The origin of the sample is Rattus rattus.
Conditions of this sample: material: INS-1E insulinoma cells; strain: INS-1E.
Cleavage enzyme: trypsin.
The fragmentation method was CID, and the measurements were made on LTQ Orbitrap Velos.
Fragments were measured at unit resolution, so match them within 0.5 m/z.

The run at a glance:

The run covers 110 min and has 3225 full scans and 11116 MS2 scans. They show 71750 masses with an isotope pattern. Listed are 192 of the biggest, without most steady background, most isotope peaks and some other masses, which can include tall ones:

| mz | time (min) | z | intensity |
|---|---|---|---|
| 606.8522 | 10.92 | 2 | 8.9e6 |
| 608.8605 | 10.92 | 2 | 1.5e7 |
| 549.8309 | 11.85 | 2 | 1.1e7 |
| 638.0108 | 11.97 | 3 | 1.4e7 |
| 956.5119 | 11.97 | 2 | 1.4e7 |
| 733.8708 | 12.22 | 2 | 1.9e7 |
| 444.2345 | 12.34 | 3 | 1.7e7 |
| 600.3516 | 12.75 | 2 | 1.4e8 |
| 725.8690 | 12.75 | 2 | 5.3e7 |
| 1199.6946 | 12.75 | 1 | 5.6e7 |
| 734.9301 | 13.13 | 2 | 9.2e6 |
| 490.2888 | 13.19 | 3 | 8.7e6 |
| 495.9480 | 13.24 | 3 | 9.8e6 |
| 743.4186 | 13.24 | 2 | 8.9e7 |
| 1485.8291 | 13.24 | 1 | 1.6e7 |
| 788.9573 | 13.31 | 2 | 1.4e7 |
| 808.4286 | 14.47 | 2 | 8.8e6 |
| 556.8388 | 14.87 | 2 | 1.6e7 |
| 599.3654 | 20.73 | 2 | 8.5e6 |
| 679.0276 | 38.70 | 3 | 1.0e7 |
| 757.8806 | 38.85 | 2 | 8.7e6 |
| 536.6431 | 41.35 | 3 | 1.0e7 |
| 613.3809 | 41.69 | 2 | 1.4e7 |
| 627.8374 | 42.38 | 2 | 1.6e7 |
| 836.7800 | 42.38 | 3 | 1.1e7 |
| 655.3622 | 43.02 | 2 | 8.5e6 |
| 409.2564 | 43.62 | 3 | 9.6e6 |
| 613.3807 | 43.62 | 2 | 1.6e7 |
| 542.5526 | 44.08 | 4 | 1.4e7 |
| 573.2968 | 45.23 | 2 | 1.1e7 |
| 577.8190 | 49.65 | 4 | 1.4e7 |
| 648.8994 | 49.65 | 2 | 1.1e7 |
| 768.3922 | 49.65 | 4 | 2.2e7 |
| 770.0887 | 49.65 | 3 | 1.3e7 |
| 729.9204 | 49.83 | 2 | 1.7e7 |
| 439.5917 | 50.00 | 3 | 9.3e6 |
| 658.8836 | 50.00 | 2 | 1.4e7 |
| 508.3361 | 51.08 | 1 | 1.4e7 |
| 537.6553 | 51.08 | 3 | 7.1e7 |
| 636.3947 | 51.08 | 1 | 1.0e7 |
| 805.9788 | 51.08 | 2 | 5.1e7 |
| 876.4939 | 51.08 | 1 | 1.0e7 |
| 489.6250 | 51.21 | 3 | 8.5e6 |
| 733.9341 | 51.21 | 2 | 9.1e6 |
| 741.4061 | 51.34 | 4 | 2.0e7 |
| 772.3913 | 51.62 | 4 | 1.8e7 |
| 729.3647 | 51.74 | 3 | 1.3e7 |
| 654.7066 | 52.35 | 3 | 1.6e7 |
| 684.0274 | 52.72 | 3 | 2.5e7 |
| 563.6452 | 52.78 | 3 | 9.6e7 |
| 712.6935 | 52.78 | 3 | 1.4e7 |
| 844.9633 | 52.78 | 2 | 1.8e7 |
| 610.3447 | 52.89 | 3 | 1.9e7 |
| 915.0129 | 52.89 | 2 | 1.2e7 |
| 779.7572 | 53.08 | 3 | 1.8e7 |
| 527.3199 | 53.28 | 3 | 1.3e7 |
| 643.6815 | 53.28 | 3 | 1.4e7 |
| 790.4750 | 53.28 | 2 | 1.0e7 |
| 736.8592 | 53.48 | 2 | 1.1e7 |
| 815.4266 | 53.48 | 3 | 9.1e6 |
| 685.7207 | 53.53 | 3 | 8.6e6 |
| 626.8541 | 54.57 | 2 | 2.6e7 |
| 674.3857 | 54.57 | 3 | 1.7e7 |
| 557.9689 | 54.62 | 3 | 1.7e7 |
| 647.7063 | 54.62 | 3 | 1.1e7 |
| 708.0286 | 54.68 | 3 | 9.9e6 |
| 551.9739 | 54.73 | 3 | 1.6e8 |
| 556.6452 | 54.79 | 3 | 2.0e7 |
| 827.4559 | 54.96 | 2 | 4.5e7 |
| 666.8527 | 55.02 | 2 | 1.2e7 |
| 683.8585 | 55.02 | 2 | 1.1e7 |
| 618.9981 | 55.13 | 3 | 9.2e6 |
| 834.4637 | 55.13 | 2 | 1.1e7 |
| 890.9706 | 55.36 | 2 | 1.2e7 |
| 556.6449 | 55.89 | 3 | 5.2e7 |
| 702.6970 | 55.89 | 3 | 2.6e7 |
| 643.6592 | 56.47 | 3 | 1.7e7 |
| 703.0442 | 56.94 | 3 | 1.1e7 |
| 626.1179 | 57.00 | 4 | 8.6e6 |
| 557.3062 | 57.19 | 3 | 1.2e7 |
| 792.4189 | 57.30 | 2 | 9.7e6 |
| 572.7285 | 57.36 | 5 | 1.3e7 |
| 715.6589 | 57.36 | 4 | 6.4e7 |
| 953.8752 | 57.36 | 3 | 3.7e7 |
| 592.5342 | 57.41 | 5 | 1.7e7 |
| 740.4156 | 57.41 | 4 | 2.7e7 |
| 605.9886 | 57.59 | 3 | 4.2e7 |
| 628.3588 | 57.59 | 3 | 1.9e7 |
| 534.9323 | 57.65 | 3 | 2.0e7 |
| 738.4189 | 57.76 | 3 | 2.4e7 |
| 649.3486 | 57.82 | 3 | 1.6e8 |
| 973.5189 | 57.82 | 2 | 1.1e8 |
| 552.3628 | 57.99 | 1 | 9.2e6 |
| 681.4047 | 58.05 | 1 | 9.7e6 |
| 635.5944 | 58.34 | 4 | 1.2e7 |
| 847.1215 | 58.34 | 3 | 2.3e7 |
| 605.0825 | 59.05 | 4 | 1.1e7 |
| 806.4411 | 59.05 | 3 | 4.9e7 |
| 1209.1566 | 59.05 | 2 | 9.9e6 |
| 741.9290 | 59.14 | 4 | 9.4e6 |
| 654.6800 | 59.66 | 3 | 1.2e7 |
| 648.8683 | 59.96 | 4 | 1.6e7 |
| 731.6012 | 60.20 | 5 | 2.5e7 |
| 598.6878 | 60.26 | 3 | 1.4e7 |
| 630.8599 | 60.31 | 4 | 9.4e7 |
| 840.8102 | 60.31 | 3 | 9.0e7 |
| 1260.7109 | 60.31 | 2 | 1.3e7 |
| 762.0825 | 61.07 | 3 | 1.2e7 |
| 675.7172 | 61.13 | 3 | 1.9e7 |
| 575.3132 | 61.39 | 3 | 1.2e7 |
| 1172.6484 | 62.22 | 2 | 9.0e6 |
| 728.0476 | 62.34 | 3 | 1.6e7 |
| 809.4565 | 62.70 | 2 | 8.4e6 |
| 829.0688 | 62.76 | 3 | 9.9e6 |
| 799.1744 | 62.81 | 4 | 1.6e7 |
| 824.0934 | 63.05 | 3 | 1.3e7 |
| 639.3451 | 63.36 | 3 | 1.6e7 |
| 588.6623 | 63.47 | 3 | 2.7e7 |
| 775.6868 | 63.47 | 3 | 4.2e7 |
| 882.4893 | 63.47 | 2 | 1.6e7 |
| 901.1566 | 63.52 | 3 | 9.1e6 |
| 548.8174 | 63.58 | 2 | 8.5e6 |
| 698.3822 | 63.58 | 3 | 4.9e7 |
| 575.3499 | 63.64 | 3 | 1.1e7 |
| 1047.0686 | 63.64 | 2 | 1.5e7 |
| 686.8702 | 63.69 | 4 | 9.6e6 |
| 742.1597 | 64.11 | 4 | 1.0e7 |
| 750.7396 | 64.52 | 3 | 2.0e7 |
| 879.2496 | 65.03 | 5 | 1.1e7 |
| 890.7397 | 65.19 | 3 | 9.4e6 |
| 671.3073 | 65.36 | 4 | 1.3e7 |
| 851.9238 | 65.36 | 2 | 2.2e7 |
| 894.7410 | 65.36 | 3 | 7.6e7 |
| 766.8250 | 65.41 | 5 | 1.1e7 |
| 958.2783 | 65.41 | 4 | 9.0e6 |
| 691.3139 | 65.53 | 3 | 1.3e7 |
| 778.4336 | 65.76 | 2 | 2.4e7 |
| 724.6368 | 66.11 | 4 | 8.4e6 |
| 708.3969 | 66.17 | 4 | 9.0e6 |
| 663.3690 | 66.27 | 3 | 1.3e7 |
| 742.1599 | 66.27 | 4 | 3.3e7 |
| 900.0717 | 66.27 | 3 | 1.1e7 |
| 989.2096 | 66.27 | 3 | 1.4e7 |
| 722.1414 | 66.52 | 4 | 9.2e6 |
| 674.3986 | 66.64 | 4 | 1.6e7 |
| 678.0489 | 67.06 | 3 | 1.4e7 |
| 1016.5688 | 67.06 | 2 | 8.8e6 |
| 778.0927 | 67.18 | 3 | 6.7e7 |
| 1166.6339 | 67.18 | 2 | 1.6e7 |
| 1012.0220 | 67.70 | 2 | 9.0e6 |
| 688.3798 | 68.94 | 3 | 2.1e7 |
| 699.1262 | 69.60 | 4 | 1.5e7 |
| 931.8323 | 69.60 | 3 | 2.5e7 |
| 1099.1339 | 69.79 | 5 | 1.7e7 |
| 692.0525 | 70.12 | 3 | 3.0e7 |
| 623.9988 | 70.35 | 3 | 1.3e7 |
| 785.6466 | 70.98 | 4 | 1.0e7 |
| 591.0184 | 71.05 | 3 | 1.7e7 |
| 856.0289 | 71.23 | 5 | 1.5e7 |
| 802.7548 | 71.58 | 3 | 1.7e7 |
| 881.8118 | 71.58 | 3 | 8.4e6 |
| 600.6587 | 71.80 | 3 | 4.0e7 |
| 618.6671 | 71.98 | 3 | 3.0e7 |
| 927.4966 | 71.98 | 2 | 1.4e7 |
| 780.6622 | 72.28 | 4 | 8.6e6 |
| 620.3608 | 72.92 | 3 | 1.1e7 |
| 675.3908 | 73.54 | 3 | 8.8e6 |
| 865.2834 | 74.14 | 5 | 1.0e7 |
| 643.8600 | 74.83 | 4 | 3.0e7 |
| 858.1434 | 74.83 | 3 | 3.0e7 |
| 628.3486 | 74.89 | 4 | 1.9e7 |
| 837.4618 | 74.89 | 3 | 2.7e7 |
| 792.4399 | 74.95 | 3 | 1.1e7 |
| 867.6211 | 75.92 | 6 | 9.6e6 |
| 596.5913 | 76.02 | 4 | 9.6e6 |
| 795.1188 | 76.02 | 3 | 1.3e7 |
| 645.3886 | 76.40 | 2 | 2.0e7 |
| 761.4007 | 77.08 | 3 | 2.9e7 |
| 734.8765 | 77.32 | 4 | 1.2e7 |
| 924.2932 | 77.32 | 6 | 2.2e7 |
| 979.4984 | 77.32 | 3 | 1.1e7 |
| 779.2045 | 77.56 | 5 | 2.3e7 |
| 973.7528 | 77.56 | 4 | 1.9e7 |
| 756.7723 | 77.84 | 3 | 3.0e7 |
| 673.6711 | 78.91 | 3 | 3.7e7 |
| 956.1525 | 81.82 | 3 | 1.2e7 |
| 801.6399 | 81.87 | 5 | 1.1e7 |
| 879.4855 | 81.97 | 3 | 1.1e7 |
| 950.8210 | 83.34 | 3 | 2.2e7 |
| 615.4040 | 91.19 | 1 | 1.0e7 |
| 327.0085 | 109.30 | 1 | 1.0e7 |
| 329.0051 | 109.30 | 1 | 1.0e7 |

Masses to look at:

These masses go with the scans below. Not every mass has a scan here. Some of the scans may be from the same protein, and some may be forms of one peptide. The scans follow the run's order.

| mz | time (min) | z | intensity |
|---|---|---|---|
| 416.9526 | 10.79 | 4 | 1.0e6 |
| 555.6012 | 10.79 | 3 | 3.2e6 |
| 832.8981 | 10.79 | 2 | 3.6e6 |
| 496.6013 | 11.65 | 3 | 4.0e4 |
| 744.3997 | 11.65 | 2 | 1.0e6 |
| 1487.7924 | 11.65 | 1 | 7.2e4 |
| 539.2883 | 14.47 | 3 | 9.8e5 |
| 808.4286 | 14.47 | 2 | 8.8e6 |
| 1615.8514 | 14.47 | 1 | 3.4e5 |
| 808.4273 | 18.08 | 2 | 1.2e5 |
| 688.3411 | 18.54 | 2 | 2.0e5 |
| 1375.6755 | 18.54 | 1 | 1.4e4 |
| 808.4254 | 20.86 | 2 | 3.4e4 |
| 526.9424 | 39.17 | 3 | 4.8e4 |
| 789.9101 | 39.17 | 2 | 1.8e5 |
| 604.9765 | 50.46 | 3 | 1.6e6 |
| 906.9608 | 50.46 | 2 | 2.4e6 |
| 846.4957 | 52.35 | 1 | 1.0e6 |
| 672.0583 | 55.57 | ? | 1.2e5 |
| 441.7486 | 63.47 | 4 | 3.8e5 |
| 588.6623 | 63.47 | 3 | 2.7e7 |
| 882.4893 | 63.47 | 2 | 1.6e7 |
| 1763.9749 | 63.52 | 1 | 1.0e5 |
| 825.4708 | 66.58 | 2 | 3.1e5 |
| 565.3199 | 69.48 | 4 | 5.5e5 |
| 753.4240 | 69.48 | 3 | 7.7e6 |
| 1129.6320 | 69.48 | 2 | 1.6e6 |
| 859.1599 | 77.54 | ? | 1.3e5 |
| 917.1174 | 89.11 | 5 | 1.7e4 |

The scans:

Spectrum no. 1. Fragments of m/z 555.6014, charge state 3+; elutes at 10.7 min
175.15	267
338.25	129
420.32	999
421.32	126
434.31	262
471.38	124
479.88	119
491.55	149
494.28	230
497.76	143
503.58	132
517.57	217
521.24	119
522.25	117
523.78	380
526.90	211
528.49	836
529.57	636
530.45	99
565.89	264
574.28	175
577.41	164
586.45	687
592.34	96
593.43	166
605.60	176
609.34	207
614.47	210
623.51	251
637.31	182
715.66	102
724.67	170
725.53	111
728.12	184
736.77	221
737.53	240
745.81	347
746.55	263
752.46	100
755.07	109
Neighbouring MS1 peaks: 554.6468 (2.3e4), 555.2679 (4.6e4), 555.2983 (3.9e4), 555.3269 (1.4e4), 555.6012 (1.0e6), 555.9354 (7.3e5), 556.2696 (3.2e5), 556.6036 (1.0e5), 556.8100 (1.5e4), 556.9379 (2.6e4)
Potential peptides: {"(itraq8)-DDYSRDDYRR": 0.99}
Peak annotations:
175.15  y1
494.28  y3
609.34  y4
565.89  y8++
623.51  y9++
420.32  b1
471.38  b5++
528.49  b6++
586.45  b7++
745.81  b9++
592.34  y4-NH3
577.41  b7-H2O++
421.32  b1 M+1

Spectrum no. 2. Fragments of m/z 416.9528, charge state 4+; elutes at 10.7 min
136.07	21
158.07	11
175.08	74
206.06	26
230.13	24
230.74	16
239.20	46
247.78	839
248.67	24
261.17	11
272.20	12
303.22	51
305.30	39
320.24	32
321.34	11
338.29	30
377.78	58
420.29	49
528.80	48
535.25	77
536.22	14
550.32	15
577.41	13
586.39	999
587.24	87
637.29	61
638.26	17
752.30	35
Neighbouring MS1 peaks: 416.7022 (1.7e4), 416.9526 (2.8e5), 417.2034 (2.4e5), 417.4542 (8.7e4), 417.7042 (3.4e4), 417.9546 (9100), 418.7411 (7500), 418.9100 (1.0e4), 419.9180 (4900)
Same neutral mass as scan 1, at another charge and at about the same time. Shared peaks include that scan's b1, b6++, b7++ and y1.
Potential peptides: {"(itraq8)-DDYSRDDYRR": 0.99}
Peak annotations:
175.08  y1
247.78  y3++
305.30  y4++
377.78  y8+++
420.29  b1
535.25  b2
528.80  b6++
586.39  b7++
136.07  immonium Y
536.22  b2 M+1

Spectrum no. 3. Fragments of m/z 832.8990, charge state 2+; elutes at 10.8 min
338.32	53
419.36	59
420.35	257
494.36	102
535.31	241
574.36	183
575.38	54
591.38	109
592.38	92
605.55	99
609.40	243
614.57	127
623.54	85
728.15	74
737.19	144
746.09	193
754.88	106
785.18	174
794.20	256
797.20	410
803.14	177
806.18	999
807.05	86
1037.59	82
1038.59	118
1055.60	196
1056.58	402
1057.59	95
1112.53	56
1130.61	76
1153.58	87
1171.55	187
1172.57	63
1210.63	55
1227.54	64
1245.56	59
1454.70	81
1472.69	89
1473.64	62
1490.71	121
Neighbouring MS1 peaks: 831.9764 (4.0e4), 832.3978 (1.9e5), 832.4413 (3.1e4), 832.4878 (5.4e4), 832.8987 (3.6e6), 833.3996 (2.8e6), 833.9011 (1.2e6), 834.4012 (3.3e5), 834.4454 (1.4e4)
The same neutral mass as scan 1, at another charge and at about the same time. The peaks in common include scan 1's b1, b9++, y3, y4 and y9++.
Potential peptides: {"(itraq8)-DDYSRDDYRR": 0.99}
Peak annotations:
494.36  y3
609.40  y4
1130.61  y8
1245.56  y9
623.54  y9++
420.35  b1
535.31  b2
1056.58  b6
1171.55  b7
1490.71  b9
746.09  b9++
591.38  y4-H2O
1112.53  y8-H2O
1227.54  y9-H2O
614.57  y9-H2O++
1038.59  b6-H2O
1153.58  b7-H2O
1472.69  b9-H2O
1057.59  b6 M+1
1172.57  b7 M+1

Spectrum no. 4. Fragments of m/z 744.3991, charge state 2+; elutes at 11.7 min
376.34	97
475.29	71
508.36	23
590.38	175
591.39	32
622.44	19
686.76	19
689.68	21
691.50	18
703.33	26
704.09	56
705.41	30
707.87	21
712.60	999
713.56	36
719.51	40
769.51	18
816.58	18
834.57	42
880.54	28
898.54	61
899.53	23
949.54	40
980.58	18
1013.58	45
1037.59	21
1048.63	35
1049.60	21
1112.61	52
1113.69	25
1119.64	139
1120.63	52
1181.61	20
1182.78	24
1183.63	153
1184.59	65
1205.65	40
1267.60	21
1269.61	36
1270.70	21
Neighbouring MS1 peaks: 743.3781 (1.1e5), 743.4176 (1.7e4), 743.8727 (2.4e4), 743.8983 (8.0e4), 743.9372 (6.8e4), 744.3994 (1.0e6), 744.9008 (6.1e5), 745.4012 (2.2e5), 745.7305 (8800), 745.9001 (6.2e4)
Potential peptides: {"(itraq8)-AVDEM(ox)NGK(itraq8)": 0.99}
Peak annotations:
508.36  y2
622.44  y3
769.51  y4
898.54  y5
1013.58  y6
1112.61  y7
376.34  b1
475.29  b2
590.38  b3
719.51  b4
980.58  b6
1037.59  b7
880.54  y5-H2O
591.39  b3 M+1
899.53  y5 M+1
1113.69  y7 M+1

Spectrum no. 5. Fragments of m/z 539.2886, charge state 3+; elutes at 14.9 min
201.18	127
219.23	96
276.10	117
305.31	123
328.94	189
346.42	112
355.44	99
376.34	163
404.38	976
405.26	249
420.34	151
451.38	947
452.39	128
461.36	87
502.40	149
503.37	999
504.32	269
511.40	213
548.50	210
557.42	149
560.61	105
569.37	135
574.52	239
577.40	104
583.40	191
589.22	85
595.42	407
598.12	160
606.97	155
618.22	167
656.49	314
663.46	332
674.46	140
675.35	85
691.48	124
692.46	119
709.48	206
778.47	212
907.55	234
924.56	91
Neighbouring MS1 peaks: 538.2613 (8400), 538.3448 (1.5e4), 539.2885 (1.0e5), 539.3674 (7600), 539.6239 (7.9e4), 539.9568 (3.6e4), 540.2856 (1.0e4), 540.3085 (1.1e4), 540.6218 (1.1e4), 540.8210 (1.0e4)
Potential peptides: {"(itraq8)-VVC(cam)DENGSK(itraq8)": 0.99}
Peak annotations:
451.38  y1
595.42  y3
709.48  y4
355.44  y4++
557.42  y7++
606.97  y8++
404.38  b1
503.37  b2
663.46  b3
778.47  b4
907.55  b5
511.40  b6++
583.40  b8++
577.40  y3-H2O
691.48  y4-H2O
346.42  y4-H2O++
548.50  y7-H2O++
502.40  b6-H2O++
574.52  b8-H2O++
376.34  a1
405.26  b1 M+1
452.39  y1 M+1
504.32  b2 M+1

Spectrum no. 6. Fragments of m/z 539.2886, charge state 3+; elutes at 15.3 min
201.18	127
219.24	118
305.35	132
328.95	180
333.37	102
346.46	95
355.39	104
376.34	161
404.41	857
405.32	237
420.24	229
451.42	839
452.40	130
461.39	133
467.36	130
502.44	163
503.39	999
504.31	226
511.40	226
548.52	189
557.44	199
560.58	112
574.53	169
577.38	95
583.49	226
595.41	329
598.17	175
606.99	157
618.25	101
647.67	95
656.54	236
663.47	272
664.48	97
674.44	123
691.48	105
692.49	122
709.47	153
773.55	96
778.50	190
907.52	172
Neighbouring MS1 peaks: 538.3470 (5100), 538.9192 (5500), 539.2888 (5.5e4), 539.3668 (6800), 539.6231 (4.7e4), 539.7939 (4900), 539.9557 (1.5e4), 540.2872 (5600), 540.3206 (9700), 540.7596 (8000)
Same precursor as scan 5 and at about the same time. The peaks in common include that scan's b6++, b8++, y1, y3, y4, y4++, y7++ and y8++.
Potential peptides: {"(itraq8)-VVC(cam)DENGSK(itraq8)": 0.99}
Peak annotations:
451.42  y1
595.41  y3
709.47  y4
355.39  y4++
557.44  y7++
606.99  y8++
404.41  b1
503.39  b2
663.47  b3
778.50  b4
907.52  b5
511.40  b6++
583.49  b8++
691.48  y4-H2O
692.49  y4-NH3
346.46  y4-H2O++
502.44  b6-H2O++
574.53  b8-H2O++
376.34  a1
405.32  b1 M+1
452.40  y1 M+1
504.31  b2 M+1
664.48  b3 M+1

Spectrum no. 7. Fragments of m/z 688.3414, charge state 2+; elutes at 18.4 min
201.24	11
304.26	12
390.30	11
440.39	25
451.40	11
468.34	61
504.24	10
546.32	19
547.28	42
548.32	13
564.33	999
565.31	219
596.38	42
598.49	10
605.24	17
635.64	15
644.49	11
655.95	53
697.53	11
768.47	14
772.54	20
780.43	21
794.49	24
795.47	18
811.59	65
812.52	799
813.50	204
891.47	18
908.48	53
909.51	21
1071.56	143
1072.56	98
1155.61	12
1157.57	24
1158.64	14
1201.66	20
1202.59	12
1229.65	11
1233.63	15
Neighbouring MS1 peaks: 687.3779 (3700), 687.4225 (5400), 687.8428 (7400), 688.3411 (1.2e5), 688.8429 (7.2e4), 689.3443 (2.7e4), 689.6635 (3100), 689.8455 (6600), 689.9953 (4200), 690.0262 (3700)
Potential peptides: {"(itraq8)-YQTDPYER": 0.99}
Peak annotations:
304.26  y2
564.33  y4
780.43  y6
908.48  y7
468.34  b1
596.38  b2
812.52  b4
909.51  b5
1201.66  b7
547.28  y4-NH3
794.49  b4-H2O
440.39  a1
548.32  y4-NH3 M+1
565.31  y4 M+1
813.50  b4 M+1
1202.59  b7 M+1

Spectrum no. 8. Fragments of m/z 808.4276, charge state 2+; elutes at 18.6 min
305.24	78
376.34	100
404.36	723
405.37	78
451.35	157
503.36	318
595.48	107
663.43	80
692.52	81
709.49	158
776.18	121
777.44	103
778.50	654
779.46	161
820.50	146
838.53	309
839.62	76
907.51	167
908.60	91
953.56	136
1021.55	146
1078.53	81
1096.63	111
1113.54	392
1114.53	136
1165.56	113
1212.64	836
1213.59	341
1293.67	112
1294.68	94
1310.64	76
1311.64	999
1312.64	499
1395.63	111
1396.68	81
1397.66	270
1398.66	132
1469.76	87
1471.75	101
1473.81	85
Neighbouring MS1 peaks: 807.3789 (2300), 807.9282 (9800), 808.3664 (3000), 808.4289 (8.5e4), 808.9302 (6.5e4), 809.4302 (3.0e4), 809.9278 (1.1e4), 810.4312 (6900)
The same neutral mass as scan 5, in a different charge state, but 4 min later. The peaks in common include that scan's b1, b2, b3, b4, b5, y1, y3 and y4.
Potential peptides: {"(itraq8)-VVC(cam)DENGSK(itraq8)": 0.99}
Peak annotations:
451.35  y1
595.48  y3
709.49  y4
838.53  y5
953.56  y6
1113.54  y7
1212.64  y8
404.36  b1
503.36  b2
663.43  b3
778.50  b4
907.51  b5
1021.55  b6
1078.53  b7
1165.56  b8
692.52  y4-NH3
820.50  y5-H2O
1096.63  y7-NH3
376.34  a1
405.37  b1 M+1
779.46  b4 M+1
839.62  y5 M+1
908.60  b5 M+1
1114.53  y7 M+1
1213.59  y8 M+1

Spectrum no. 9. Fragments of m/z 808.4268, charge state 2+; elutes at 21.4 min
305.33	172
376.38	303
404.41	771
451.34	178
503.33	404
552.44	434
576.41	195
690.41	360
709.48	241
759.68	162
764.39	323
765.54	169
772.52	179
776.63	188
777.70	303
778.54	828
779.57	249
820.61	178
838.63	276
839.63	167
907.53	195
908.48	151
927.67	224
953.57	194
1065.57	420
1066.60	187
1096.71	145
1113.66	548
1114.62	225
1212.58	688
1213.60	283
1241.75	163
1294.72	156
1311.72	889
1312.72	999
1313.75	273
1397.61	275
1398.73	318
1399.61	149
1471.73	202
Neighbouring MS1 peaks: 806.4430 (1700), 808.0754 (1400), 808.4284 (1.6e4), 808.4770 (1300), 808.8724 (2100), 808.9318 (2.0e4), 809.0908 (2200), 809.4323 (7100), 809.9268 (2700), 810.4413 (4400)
Same precursor as scan 8, but 3 min later. Recurring here: that scan's b4, b5, y1, y4, y5, y6, y7 and y8.
Potential peptides: {"(itraq8)-VVC(cam)DENGSK(itraq8)": 0.99}
Peak annotations:
451.34  y1
709.48  y4
838.63  y5
953.57  y6
1113.66  y7
1212.58  y8
404.41  b1
503.33  b2
778.54  b4
907.53  b5
820.61  y5-H2O
376.38  a1
779.57  b4 M+1
839.63  y5 M+1
1114.62  y7 M+1
1213.60  y8 M+1

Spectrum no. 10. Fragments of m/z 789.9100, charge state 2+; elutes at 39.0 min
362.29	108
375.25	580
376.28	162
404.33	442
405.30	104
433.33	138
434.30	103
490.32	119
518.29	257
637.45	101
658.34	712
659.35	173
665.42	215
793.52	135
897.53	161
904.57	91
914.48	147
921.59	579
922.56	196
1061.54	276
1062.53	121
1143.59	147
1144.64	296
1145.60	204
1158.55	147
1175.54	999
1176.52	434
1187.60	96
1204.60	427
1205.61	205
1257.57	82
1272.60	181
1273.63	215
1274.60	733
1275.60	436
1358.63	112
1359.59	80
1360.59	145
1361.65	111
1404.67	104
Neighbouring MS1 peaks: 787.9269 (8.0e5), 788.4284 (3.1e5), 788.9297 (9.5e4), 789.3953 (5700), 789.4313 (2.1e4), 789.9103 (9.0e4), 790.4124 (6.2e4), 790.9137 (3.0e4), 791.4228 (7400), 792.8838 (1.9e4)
Potential peptides: {"(itraq8)-VNFQQPADAER": 0.99}
Peak annotations:
375.25  y3
658.34  y6
914.48  y8
1061.54  y9
1175.54  y10
404.33  b1
518.29  b2
665.42  b3
793.52  b4
921.59  b5
1204.60  b8
1404.67  b10
1158.55  y10-NH3
904.57  b5-NH3
1187.60  b8-NH3
637.45  a3
490.32  a2 or y4
405.30  b1 M+1
659.35  y6 M+1
922.56  b5 M+1
1062.53  y9 M+1
1176.52  y10 M+1
1205.61  b8 M+1

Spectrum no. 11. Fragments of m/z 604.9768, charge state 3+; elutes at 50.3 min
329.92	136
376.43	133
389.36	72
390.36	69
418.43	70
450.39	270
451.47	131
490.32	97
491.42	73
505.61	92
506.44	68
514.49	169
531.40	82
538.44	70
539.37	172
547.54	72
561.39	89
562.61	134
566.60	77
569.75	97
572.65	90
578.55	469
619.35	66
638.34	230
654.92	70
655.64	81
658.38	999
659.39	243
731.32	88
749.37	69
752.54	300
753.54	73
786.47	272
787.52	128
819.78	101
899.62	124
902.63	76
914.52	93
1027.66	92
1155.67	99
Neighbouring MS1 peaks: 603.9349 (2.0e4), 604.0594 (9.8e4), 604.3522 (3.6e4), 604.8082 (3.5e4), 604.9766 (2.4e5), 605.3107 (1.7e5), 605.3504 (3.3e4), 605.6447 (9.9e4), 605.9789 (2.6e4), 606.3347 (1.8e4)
Against scan 10, this peptide measures about 234.10 Da heavier. The peaks in common include scan 10's y6 and y8. Moved by the same mass: scan 10's b2 to 752.54 (b4 here), b3 to 899.62 (b5 here), b4 to 1027.66 (b6 here), b5 to 1155.67 (b7 here).
Potential peptides: {"(itraq8)-AYVNFQQPADAER": 0.99}
Peak annotations:
490.32  y4
561.39  y5
658.38  y6
329.92  y6++
786.47  y7
914.52  y8
531.40  y9++
376.43  b1
539.37  b2
752.54  b4
899.62  b5
450.39  b5++
1027.66  b6
514.49  b6++
1155.67  b7
578.55  b7++
505.61  b6-H2O++
659.39  y6 M+1
753.54  b4 M+1
787.52  y7 M+1

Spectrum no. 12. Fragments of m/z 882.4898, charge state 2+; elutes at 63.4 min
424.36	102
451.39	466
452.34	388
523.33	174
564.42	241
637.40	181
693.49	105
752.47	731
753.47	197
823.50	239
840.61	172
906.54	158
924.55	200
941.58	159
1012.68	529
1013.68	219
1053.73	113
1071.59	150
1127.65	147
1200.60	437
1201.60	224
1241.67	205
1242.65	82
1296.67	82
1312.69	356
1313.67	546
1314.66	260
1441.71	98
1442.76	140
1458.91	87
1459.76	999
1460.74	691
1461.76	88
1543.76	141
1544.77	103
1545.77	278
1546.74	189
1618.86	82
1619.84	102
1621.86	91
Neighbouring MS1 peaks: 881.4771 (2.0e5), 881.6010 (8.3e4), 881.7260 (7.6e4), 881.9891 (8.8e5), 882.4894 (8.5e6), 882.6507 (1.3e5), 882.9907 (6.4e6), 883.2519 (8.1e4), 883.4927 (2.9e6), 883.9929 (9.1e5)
Potential peptides: {"(itraq8)-FANDATFEIK(itraq8)": 0.99}
Peak annotations:
451.39  y1
564.42  y2
693.49  y3
840.61  y4
941.58  y5
1012.68  y6
1127.65  y7
1241.67  y8
1312.69  y9
523.33  b2
637.40  b3
752.47  b4
823.50  b5
924.55  b6
1071.59  b7
1200.60  b8
1313.67  b9
906.54  b6-H2O
1296.67  b9-NH3
424.36  a1
753.47  b4 M+1
1013.68  y6 M+1
1201.60  b8 M+1
1242.65  y8 M+1
1314.66  b9 M+1

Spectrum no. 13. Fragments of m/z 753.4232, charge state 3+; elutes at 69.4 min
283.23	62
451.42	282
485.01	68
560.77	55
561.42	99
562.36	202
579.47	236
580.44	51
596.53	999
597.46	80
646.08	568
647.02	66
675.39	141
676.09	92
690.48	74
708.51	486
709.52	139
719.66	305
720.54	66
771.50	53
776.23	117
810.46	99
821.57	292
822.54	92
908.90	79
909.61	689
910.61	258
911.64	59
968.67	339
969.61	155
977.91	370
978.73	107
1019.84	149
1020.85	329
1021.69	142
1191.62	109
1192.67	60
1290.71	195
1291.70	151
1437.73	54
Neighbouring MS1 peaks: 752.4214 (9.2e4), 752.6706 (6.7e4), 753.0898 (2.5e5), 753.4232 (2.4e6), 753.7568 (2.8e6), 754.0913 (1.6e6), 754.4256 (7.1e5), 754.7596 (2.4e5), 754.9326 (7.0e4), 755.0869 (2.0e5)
Potential peptides: {"(itraq8)-GVAYDVPNAVFLEQK(itraq8)": 0.99}
Peak annotations:
451.42  y1
579.47  y2
708.51  y3
821.57  y4
968.67  y5
485.01  y5++
675.39  y9++
810.46  b5
909.61  b6
1191.62  b9
596.53  b9++
1290.71  b10
646.08  b10++
1437.73  b11
719.66  b11++
776.23  b12++
562.36  y2-NH3
690.48  y3-H2O
580.44  y2 M+1
709.52  y3 M+1
822.54  y4 M+1
910.61  b6 M+1
969.61  y5 M+1
1192.67  b9 M+1
1291.70  b10 M+1

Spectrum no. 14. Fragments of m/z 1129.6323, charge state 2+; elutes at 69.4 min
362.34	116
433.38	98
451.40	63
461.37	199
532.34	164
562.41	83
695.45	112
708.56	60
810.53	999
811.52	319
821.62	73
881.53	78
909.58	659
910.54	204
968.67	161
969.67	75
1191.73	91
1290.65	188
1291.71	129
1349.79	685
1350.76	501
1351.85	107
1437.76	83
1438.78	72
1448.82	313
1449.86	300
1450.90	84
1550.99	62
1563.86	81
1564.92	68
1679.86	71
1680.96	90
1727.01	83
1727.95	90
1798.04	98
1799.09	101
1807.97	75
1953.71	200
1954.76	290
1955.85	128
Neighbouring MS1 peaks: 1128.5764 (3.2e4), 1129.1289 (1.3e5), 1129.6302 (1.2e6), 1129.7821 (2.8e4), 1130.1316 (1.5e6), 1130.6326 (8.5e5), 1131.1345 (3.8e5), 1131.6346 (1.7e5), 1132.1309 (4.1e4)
The same neutral mass as scan 13, in a different charge state and at about the same time. Recurring here: scan 13's b6, b9, b10, b11, y1, y3, y4 and y5.
Potential peptides: {"(itraq8)-GVAYDVPNAVFLEQK(itraq8)": 0.99}
Peak annotations:
451.40  y1
708.56  y3
821.62  y4
968.67  y5
1349.79  y9
1448.82  y10
1563.86  y11
1727.01  y12
1798.04  y13
362.34  b1
461.37  b2
532.34  b3
695.45  b4
810.53  b5
909.58  b6
1191.73  b9
1290.65  b10
1437.76  b11
1550.99  b12
1679.86  b13
1807.97  b14
562.41  y2-NH3
881.53  a6
433.38  a2 or y1-H2O
811.52  b5 M+1
910.54  b6 M+1
969.67  y5 M+1
1291.71  b10 M+1
1350.76  y9 M+1
1438.78  b11 M+1
1449.86  y10 M+1
1564.92  y11 M+1
1680.96  b13 M+1
1727.95  y12 M+1
1799.09  y13 M+1

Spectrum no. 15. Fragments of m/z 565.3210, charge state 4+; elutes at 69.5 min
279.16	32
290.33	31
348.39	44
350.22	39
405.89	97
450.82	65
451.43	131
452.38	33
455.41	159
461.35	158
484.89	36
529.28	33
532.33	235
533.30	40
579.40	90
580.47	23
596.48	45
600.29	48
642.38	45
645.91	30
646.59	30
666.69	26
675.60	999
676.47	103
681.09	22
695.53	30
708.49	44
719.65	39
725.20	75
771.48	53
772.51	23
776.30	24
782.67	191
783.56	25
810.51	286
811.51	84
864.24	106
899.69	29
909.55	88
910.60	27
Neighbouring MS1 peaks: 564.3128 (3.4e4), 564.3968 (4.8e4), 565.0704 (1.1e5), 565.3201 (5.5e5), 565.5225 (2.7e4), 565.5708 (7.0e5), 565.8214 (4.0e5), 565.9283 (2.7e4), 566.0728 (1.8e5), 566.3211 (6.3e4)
Same neutral mass as scan 14, in a different charge state and at about the same time. Shared peaks include scan 14's b2, b3, b4, b5, b6, y1 and y3.
Potential peptides: {"(itraq8)-GVAYDVPNAVFLEQK(itraq8)": 0.99}
Peak annotations:
451.43  y1
579.40  y2
290.33  y2++
708.49  y3
484.89  y5++
675.60  y9++
725.20  y10++
782.67  y11++
864.24  y12++
899.69  y13++
461.35  b2
532.33  b3
695.53  b4
810.51  b5
405.89  b5++
909.55  b6
455.41  b6++
596.48  b9++
645.91  b10++
452.38  y1 M+1
533.30  b3 M+1
580.47  y2 M+1
811.51  b5 M+1
910.60  b6 M+1

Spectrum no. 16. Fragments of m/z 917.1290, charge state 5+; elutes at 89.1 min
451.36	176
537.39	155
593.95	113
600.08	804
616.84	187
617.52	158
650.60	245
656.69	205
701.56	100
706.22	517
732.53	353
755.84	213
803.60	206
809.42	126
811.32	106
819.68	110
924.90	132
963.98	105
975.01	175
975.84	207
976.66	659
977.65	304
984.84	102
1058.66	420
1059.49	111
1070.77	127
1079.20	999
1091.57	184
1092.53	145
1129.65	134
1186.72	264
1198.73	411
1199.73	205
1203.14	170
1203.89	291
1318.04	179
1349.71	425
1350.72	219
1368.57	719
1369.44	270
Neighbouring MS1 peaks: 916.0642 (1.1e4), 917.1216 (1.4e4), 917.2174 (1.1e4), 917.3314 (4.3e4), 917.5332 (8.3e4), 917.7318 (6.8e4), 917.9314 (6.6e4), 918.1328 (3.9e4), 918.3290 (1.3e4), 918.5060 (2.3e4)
Potential peptides: {"(itraq8)-LAQDPFPLYPGEVLEK(itraq8)DITPLQVVLPNTALHLK(itraq8)": 0.90}
Peak annotations:
451.36  y1
701.56  y3
617.52  b3
732.53  b4
976.66  b6
1186.72  b8
1349.71  b9
1203.89  b16++
1318.04  b18++
1368.57  b19++
977.65  b6 M+1
1350.72  b9 M+1

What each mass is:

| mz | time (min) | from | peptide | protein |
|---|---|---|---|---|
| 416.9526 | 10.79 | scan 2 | (itraq8)-DDYSRDDYRR | Eif4b |
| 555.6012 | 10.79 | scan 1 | (itraq8)-DDYSRDDYRR | Eif4b |
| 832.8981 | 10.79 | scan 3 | (itraq8)-DDYSRDDYRR | Eif4b |
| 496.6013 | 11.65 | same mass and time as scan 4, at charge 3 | (itraq8)-AVDEM(ox)NGK(itraq8) | Pabpc1 |
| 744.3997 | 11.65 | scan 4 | (itraq8)-AVDEM(ox)NGK(itraq8) | Pabpc1 |
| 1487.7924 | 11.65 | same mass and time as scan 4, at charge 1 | (itraq8)-AVDEM(ox)NGK(itraq8) | Pabpc1 |
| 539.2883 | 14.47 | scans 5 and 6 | (itraq8)-VVC(cam)DENGSK(itraq8) | Pabpc1 |
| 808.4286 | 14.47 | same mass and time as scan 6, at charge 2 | (itraq8)-VVC(cam)DENGSK(itraq8) | Pabpc1 |
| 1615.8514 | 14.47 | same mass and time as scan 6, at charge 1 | (itraq8)-VVC(cam)DENGSK(itraq8) | Pabpc1 |
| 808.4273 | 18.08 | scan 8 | (itraq8)-VVC(cam)DENGSK(itraq8) | Pabpc1 |
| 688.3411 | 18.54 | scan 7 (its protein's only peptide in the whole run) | (itraq8)-YQTDPYER | Ppil4 (rests on one peptide) |
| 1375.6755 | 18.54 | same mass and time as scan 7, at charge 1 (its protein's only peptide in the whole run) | (itraq8)-YQTDPYER | Ppil4 (rests on one peptide) |
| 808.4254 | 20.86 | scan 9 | (itraq8)-VVC(cam)DENGSK(itraq8) | Pabpc1 |
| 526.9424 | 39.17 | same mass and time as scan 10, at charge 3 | (itraq8)-VNFQQPADAER | Pabpc1 |
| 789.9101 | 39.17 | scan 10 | (itraq8)-VNFQQPADAER | Pabpc1 |
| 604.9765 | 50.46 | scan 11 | (itraq8)-AYVNFQQPADAER | Pabpc1 |
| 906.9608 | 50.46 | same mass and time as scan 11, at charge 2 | (itraq8)-AYVNFQQPADAER | Pabpc1 |
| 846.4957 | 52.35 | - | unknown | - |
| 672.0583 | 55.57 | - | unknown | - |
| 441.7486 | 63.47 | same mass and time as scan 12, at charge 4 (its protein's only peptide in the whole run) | (itraq8)-FANDATFEIK(itraq8) | Pdha1 (rests on one peptide) |
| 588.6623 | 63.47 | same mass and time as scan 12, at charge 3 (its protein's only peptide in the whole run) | (itraq8)-FANDATFEIK(itraq8) | Pdha1 (rests on one peptide) |
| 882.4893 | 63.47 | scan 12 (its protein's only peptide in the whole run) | (itraq8)-FANDATFEIK(itraq8) | Pdha1 (rests on one peptide) |
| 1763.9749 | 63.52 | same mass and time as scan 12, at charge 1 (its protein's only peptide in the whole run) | (itraq8)-FANDATFEIK(itraq8) | Pdha1 (rests on one peptide) |
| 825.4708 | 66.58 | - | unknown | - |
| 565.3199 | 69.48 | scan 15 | (itraq8)-GVAYDVPNAVFLEQK(itraq8) | Cyp51a1 |
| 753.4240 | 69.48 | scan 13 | (itraq8)-GVAYDVPNAVFLEQK(itraq8) | Cyp51a1 |
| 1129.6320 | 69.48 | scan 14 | (itraq8)-GVAYDVPNAVFLEQK(itraq8) | Cyp51a1 |
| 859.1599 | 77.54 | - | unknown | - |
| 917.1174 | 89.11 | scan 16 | (itraq8)-LAQDPFPLYPGEVLEK(itraq8)DITPLQVVLPNTALHLK(itraq8) | Mvp |

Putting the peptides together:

- Scans 4, 5, 6, 8, 9, 10 and 11: 4 peptides of Polyadenylate-binding protein 1 (Pabpc1, Q9EPH8, Rattus norvegicus). These scans cover residues 55-67, 130-138 and 247-254 of its 636 residues.